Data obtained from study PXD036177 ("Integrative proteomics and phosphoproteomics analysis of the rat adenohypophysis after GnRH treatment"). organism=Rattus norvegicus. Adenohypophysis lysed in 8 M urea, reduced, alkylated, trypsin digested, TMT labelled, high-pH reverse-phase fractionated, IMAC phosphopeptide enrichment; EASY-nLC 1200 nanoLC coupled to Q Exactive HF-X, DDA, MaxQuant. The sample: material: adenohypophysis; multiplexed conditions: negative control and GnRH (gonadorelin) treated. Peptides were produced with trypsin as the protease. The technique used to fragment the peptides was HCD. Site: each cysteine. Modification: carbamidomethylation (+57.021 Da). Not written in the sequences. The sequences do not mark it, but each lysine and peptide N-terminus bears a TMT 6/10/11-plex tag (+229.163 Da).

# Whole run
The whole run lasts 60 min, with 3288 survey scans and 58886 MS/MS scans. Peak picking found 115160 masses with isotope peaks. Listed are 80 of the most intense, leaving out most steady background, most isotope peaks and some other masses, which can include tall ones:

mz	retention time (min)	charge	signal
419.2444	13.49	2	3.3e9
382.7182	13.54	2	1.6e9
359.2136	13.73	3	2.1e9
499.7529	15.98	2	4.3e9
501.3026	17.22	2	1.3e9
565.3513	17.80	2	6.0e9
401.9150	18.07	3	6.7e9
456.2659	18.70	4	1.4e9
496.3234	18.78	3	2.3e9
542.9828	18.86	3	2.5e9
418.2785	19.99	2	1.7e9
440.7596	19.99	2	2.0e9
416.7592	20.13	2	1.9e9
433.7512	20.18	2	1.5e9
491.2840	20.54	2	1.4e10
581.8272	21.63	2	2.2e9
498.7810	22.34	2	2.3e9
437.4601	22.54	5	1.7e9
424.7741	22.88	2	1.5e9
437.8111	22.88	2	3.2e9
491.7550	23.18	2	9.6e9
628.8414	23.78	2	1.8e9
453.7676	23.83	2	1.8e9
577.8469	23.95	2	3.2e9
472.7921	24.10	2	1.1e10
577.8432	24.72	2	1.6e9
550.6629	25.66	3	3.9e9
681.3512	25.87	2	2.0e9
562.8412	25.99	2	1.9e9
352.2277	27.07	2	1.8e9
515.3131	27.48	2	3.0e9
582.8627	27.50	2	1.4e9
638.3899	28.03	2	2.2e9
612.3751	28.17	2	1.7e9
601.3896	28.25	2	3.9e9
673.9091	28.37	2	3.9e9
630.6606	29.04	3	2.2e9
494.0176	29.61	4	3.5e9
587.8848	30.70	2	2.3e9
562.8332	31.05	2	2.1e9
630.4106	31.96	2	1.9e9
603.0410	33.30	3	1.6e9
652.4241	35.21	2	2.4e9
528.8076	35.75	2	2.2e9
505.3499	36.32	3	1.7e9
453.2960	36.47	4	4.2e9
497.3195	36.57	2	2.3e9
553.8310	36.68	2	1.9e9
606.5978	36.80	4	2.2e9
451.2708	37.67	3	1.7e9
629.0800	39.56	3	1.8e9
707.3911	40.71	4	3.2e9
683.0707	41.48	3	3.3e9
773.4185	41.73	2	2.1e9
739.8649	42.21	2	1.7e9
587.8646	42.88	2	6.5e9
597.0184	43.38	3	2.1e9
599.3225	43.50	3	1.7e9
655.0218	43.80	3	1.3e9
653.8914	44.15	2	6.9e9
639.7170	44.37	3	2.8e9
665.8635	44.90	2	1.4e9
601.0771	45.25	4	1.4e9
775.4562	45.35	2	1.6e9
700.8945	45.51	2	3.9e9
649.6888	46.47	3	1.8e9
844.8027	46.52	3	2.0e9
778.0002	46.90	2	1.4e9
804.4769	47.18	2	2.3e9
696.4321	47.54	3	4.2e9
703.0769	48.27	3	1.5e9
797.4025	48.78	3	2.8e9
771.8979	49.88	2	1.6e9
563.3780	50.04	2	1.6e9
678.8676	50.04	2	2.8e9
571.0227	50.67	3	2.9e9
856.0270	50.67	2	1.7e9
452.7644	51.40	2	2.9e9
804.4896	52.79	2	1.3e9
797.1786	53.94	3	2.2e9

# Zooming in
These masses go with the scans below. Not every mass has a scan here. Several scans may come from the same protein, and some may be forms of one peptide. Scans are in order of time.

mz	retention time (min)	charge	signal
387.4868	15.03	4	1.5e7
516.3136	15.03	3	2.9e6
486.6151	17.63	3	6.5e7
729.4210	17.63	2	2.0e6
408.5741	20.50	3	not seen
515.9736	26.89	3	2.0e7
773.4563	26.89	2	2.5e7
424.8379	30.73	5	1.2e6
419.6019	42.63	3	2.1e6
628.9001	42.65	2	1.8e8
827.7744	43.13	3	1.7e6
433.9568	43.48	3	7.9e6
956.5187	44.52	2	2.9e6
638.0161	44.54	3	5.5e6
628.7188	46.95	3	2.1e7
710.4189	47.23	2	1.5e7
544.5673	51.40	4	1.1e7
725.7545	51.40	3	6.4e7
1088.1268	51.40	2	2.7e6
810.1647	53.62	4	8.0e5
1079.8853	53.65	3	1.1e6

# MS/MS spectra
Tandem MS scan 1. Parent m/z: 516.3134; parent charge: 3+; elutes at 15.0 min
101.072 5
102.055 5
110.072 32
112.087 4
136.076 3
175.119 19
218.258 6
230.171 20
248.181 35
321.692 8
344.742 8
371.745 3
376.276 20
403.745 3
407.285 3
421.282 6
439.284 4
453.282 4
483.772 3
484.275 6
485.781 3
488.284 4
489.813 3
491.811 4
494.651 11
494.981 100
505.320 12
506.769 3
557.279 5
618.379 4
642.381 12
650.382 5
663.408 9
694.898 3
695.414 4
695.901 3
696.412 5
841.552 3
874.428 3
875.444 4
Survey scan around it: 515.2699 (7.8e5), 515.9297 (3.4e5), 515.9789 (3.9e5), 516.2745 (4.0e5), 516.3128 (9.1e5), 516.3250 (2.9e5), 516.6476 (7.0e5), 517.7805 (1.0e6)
Proposed peptide: YTAARLHEK, fairly high
Protein: IQ motif containing GTPase activating protein 1 (Iqgap1, A0A8I6AJK7)
Ion assignments: imm E 102.055, imm H 110.072, imm R-NH3 112.087, imm Y 136.076, tag ion 230.171, y3²⁺ 321.692, y1 376.276, b6²⁺ 453.282, y2-NH3 488.284, y6²⁺ 491.811, y2 505.320, y3 642.381

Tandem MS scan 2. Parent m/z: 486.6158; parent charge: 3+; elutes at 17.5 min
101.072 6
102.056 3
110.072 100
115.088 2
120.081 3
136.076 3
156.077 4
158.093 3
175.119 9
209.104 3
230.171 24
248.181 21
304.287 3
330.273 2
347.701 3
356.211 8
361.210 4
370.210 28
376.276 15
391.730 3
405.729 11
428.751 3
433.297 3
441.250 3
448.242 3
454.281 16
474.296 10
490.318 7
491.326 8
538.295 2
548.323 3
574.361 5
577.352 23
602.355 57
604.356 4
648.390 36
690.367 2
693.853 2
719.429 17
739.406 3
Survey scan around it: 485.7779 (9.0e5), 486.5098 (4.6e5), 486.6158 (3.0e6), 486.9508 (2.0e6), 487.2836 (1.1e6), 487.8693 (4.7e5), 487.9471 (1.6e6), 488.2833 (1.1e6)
Proposed peptide: MLQHAASNK, high
Protein: IQ motif containing GTPase activating protein 1 (Iqgap1, A0A8I6AJK7)
Ion assignments: imm Q 101.072, imm H 110.072, int(HA) 209.104, tag ion 230.171, b1 361.210, b4²⁺ 370.210, y1 376.276, b5²⁺ 405.729, y6²⁺ 428.751, b6²⁺ 441.250, b2 474.296, y2 490.318, a3 574.361, y3 577.352, b3 602.355, y4 648.390, y5 719.429

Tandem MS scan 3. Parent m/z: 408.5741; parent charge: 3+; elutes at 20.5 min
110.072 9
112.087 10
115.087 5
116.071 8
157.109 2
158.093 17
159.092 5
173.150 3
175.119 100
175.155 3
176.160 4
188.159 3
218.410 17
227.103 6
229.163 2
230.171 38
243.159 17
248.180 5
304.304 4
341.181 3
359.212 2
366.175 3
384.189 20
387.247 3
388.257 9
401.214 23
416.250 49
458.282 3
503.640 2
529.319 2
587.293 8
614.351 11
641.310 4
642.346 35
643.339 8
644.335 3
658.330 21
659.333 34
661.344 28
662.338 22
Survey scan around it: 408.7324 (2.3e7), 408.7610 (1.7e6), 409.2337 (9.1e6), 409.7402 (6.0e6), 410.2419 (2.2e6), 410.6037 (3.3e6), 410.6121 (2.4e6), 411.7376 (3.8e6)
Proposed peptide: none found

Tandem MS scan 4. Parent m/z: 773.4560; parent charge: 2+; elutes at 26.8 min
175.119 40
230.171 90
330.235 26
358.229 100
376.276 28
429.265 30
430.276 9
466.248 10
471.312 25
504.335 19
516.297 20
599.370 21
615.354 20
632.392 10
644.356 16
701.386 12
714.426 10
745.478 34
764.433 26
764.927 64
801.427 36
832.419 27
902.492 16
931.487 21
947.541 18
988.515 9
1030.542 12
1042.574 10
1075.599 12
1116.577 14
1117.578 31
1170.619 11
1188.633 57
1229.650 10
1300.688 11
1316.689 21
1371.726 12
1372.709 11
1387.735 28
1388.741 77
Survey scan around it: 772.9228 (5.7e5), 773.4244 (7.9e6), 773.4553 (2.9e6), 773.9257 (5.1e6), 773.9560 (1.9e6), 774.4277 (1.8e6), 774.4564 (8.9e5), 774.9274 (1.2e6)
Proposed peptide: QLQSDLQQK, high
Protein: IQ motif containing GTPase activating protein 1 (Iqgap1, A0A8I6AJK7)
Ion assignments: tag ion 230.171, a1 330.235, b1 358.229, y1 376.276, b2 471.312, y2 504.335, b3 599.370, y3 632.392, y4 745.478, b5 801.427, y6 947.541, b7 1042.574, y7 1075.599, b8 1170.619
Another precursor seems to contribute: QASQGMVGQLAAR, 2+, precursor 773.43. Ions: y1 175.119, b2 429.265, y4 430.276, b3 516.297, y6 615.354, b4 644.356, y7 714.426, b6 832.419, y9 902.492, b7 931.487, b8 988.515, y10 1030.542, y11 1117.578, b10 1229.650, b11 1300.688, b12 1371.726

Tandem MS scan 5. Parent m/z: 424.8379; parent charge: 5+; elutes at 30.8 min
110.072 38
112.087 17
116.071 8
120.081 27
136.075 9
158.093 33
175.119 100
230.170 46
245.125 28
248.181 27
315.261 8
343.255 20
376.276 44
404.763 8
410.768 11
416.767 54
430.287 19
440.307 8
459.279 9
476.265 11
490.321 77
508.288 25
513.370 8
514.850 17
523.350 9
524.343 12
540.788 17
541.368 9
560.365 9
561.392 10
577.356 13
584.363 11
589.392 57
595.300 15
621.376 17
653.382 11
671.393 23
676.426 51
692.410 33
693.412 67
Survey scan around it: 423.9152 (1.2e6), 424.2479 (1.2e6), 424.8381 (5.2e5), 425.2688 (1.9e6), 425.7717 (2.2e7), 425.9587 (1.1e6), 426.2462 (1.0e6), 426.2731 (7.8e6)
Proposed peptide: RLEHGEELQFGAIHVR, low
Protein: Hydroxyacylglutathione hydrolase-like (Haghl, A0ABK0L628), if the peptide is right
Ion assignments: imm H 110.072, imm R-NH3 112.087, imm F 120.081, y1-NH3 158.093, y1 175.119, tag ion 230.170, b6²⁺ 476.265, b7²⁺ 540.788

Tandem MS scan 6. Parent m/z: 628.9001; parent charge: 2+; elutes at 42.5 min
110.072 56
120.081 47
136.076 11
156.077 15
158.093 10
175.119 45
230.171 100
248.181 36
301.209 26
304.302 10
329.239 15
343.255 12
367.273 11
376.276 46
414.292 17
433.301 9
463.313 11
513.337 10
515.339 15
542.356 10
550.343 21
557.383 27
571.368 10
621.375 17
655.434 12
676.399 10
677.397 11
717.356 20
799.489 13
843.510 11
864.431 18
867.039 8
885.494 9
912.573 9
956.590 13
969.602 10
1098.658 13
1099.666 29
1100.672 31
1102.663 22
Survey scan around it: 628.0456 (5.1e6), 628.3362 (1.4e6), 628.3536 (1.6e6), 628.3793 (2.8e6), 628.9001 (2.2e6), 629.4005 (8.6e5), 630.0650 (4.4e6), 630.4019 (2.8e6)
Proposed peptide: ALQSVALGLR, high
Protein: IQ motif containing GTPase activating protein 1 (Iqgap1, A0A8I6AJK7)
Ion assignments: y1-NH3 158.093, y1 175.119, tag ion 230.171, b1 301.209, b2 414.292, b3 542.356, b6 799.489, y8 843.510, b7 912.573, y9 956.590, b8 969.602

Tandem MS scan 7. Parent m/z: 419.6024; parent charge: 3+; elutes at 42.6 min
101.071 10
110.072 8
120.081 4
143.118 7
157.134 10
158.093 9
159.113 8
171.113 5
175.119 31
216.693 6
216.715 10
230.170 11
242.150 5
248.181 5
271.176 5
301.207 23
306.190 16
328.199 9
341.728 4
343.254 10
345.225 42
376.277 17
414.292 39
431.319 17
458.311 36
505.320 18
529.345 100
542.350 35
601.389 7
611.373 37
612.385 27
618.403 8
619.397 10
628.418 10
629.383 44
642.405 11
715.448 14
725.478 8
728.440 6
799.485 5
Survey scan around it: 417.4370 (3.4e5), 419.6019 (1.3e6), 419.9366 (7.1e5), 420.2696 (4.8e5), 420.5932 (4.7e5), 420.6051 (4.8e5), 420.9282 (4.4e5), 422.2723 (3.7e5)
The same neutral mass as scan 6, in a different charge state and at about the same time. The peaks in common include that scan's b1, b2, b3, b6 and y1.
Proposed peptide: ALQSVALGLR, high
Protein: IQ motif containing GTPase activating protein 1 (Iqgap1, A0A8I6AJK7)
Ion assignments: imm Q 101.071, int(VA-CO) 143.118, y1-NH3 158.093, int(VA) 171.113, y1 175.119, tag ion 230.170, int(LQ) 242.150, y2-NH3 271.176, b1 301.207, y3-NH3 328.199, y3 345.225, b2 414.292, y4 458.311, y5 529.345, b3 542.350, a4 601.389, b4-H2O 611.373, y6 628.418, b4 629.383, y7 715.448, b6 799.485

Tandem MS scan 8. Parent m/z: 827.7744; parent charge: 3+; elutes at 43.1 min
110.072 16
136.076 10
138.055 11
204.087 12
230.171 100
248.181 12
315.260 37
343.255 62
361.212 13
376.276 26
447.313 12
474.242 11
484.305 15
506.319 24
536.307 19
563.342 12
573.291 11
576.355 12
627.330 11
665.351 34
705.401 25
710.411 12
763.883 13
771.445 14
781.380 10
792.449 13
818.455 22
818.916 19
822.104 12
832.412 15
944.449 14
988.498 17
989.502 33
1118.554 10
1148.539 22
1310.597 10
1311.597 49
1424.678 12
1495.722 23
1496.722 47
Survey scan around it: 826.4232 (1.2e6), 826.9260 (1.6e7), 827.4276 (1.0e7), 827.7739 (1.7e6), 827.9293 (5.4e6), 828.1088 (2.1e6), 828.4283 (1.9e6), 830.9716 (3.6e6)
Proposed peptide: RQNVAYEYLCHLEEAK, fairly high
Protein: IQ motif containing GTPase activating protein 1 (Iqgap1, A0A8I6AJK7)
Ion assignments: imm H 110.072, imm Y 136.076, tag ion 230.171, y1 376.276, y2 447.313, y3 576.355, b8²⁺ 627.330, y4 705.401, b4-NH3 710.411, b10²⁺ 763.883, prec-NH3³⁺ 822.104, b11²⁺ 832.412
Another precursor seems to contribute: IYGFYDECK, 2+, precursor 826.93. Ions: b2 506.319, y2 536.307, b3 563.342, y3 665.351, b6 988.498, y8 1310.597

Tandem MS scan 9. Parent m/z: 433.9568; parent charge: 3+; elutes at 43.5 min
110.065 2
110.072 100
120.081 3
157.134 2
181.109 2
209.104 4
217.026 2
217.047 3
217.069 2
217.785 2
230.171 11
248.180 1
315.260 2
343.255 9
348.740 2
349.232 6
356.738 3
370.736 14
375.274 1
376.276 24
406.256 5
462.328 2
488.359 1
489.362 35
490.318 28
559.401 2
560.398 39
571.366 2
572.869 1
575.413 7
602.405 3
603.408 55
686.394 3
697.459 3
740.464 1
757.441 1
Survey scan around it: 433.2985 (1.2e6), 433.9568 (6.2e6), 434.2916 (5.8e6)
Proposed peptide: LFLHALK, high
Protein: Protein adenylyltransferase FICD (Ficd, Q6AY47)
Ion assignments: imm H 110.072, imm F 120.081, int(HA-CO) 181.109, int(HA) 209.104, tag ion 230.171, a1 315.260, b1 343.255, y4²⁺ 349.232, b4²⁺ 370.736, y1 376.276, b5²⁺ 406.256, a2 462.328, y2 489.362, b2 490.318, y3 560.398, a3 575.413, b3 603.408, y4 697.459, b4 740.464

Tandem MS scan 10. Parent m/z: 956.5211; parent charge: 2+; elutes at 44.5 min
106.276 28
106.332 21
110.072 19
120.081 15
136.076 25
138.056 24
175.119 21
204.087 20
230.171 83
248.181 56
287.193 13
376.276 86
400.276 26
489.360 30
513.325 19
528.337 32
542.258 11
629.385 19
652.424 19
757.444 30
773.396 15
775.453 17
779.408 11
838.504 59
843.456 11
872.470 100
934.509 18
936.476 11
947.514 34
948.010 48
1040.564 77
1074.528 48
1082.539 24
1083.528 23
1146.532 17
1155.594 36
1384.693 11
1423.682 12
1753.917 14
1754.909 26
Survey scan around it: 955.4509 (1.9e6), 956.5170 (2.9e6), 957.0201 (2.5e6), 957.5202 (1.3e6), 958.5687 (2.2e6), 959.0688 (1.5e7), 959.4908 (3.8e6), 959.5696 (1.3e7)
Proposed peptide: GLQTQN[+0.9840]SDWYLK, high
Protein: IQ motif containing GTPase activating protein 1 (Iqgap1, A0A8I6AJK7)
Ion assignments: imm Y 136.076, tag ion 230.171, b1 287.193, y1 376.276, b2 400.276, y2 489.360, b3 528.337, b4 629.385, y3 652.424, b5 757.444, y4 838.504, b6 872.470, prec-H2O²⁺ 947.514, prec-NH3²⁺ 948.010, y6 1040.564, b8 1074.528, y7 1155.594, y9 1384.693, b10 1423.682

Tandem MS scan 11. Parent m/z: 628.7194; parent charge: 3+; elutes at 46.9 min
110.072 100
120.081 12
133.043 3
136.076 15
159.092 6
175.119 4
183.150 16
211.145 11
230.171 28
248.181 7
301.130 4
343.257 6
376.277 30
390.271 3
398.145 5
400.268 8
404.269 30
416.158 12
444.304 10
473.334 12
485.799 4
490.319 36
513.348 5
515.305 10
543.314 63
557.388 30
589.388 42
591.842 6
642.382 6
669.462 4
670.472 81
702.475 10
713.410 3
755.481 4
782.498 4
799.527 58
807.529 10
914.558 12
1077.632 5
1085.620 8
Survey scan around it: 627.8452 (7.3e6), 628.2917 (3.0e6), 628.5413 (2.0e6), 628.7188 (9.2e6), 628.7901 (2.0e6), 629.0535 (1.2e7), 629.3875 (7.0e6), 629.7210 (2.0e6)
Proposed peptide: LTLLHYDPIVNK, high
Protein: Large ribosomal subunit protein bL33m (Mrpl33, A6HA41)
Ion assignments: imm H 110.072, imm Y 136.076, int(PI-CO) 183.150, int(PI) 211.145, tag ion 230.171, int(HY) 301.130, b1 343.257, y1 376.277, y5²⁺ 400.268, b5²⁺ 404.269, int(HYD) 416.158, b2 444.304, b6²⁺ 485.799, y2 490.319, b7²⁺ 543.314, b3 557.388, y3 589.388, b8²⁺ 591.842, b4 670.472, y4 702.475, y5-NH3 782.498, y5 799.527, b5 807.529, y6 914.558, b7 1085.620

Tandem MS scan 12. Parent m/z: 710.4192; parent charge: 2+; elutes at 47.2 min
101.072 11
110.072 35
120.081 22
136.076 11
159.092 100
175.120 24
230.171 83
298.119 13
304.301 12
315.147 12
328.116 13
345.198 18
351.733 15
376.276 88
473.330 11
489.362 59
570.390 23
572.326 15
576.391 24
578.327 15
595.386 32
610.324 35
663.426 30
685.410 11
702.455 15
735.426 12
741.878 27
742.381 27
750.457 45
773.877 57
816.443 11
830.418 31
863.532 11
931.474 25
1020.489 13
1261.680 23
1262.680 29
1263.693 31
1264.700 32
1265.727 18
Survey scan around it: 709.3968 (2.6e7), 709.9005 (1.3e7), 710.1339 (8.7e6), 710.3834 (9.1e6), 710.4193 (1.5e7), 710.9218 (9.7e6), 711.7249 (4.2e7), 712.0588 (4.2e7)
Proposed peptide: DLNLMDIK, high
Protein: IQ motif containing GTPase activating protein 1 (Iqgap1, A0A8I6AJK7)
Ion assignments: tag ion 230.171, b1 345.198, y1 376.276, y2 489.362, b3 572.326, b4 685.410, y4 735.426, b5 816.443, b6 931.474

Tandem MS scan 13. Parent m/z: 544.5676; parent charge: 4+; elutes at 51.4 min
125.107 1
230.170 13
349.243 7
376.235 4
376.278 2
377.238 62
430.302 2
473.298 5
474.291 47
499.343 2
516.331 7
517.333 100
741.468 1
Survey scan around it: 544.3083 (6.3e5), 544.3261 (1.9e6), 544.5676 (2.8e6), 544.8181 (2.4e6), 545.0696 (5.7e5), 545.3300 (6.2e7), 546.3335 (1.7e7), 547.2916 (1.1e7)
Proposed peptide: GVLLEIEDLQANQFK, low
Protein: IQ motif containing GTPase activating protein 1 (Iqgap1, A0A8I6AJK7), if the peptide is right
Ion assignments: tag ion 230.170, y1 376.278, b3 499.343, b5 741.468

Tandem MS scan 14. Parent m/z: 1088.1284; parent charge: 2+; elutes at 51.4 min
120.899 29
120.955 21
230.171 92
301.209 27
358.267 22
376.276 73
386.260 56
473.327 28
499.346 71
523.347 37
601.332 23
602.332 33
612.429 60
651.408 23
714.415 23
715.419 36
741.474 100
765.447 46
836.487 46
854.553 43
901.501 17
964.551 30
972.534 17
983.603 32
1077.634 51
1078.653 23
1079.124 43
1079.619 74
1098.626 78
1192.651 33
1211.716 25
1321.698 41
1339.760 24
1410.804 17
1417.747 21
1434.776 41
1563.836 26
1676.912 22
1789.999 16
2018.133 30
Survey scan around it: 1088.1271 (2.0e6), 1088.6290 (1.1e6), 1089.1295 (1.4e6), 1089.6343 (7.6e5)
Proposed peptide: GVLLEIEDLQANQFK, high
Protein: IQ motif containing GTPase activating protein 1 (Iqgap1, A0A8I6AJK7)
Ion assignments: tag ion 230.171, a2 358.267, y1 376.276, b2 386.260, b3 499.346, y2 523.347, b4 612.429, y3 651.408, b5 741.474, y4 765.447, y5 836.487, b6 854.553, y6 964.551, b7 983.603, y7 1077.634, prec-H2O²⁺ 1079.124, prec-NH3²⁺ 1079.619, b8 1098.626, y8 1192.651, b9 1211.716, y9 1321.698, b10 1339.760, b11 1410.804, y10-NH3 1417.747, y10 1434.776, y11 1563.836, y12 1676.912, y13 1789.999

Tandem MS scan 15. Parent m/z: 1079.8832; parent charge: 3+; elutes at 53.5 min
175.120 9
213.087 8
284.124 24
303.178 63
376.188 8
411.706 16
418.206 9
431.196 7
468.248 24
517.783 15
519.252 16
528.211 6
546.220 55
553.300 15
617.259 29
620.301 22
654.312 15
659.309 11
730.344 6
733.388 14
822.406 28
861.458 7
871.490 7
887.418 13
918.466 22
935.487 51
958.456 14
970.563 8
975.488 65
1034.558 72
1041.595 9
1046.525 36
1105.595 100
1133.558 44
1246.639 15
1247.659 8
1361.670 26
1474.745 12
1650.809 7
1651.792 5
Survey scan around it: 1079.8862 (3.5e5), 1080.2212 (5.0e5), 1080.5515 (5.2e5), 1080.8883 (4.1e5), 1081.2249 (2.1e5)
Proposed peptide: YM[+15.9949]NPAIVAPDAFDIIDLSAGGQLTTDQR, high
Protein: IQ motif containing GTPase activating protein 1 (Iqgap1, A0A8I6AJK7)
Ion assignments: y1 175.120, int(PD) 213.087, int(APD) 284.124, y2 303.178, int(FDI) 376.188, y3 418.206, int(PDAF) 431.196, y4 519.252, int(PDAFD) 546.220, y5 620.301, b3 654.312, int(PDAFDI) 659.309, y6 733.388, b5 822.406, b6-CH4SO 871.490, y8 918.466, b6 935.487, y9-NH3 958.456, b7-CH4SO 970.563, y9 975.488, b7 1034.558, b8-CH4SO 1041.595, y10 1046.525, b8 1105.595, y11 1133.558, y12 1246.639, y13 1361.670, y14 1474.745, b13 1650.809

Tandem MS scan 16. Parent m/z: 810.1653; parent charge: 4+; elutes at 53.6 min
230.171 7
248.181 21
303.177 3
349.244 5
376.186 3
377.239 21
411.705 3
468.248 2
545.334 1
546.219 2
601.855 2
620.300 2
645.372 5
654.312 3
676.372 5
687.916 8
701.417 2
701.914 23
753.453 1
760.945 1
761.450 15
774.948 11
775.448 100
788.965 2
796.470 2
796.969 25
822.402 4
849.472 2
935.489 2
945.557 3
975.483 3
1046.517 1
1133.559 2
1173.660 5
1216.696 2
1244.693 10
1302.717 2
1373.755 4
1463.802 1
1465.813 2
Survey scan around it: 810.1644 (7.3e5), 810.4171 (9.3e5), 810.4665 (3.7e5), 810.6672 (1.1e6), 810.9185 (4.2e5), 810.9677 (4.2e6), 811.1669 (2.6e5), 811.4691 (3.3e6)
Same neutral mass as scan 15, at another charge and at about the same time. Shared peaks include that scan's b3, b5, b6, y2, y5, y9, y10 and y11.
Proposed peptide: YM[+15.9949]NPAIVAPDAFDIIDLSAGGQLTTDQR, fairly high
Protein: IQ motif containing GTPase activating protein 1 (Iqgap1, A0A8I6AJK7)
Ion assignments: tag ion 230.171, y2 303.177, y5 620.300, b3 654.312, b5 822.402, b6 935.489, y9 975.483, y10 1046.517, y11 1133.559

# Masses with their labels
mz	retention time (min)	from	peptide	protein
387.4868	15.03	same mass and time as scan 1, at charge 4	YTAARLHEK	Iqgap1
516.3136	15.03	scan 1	YTAARLHEK	Iqgap1
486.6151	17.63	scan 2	MLQHAASNK	Iqgap1
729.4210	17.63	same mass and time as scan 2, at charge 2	MLQHAASNK	Iqgap1
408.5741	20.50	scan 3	not assigned	-
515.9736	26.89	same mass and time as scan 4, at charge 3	QLQSDLQQK	Iqgap1
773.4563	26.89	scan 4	QLQSDLQQK	Iqgap1
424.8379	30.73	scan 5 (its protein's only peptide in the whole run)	RLEHGEELQFGAIHVR (uncertain)	Haghl, if the peptide is right (rests on one peptide)
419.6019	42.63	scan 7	ALQSVALGLR	Iqgap1
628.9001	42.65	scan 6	ALQSVALGLR	Iqgap1
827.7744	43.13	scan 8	RQNVAYEYLCHLEEAK	Iqgap1
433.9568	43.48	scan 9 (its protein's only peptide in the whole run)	LFLHALK	Ficd (rests on one peptide)
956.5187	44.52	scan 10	GLQTQN[+0.9840]SDWYLK	Iqgap1
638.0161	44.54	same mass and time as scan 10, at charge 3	GLQTQN[+0.9840]SDWYLK	Iqgap1
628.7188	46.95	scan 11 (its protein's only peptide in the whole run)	LTLLHYDPIVNK	Mrpl33 (rests on one peptide)
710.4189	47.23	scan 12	DLNLMDIK	Iqgap1
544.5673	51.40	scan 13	GVLLEIEDLQANQFK (uncertain)	Iqgap1, if the peptide is right
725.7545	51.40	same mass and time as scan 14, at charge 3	GVLLEIEDLQANQFK	Iqgap1
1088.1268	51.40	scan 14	GVLLEIEDLQANQFK	Iqgap1
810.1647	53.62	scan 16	YM[+15.9949]NPAIVAPDAFDIIDLSAGGQLTTDQR	Iqgap1
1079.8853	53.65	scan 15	YM[+15.9949]NPAIVAPDAFDIIDLSAGGQLTTDQR	Iqgap1

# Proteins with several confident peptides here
- Scans 1, 2, 4, 6, 7, 8, 10, 12, 14, 15 and 16: 9 peptides of IQ motif containing GTPase activating protein 1 (Iqgap1, A0A8I6AJK7). These scans cover residues 155-170, 446-476, 1028-1035, 1314-1341, 1350-1358 and 1682-1705 of its 1776 residues. Scan 13 may belong here too.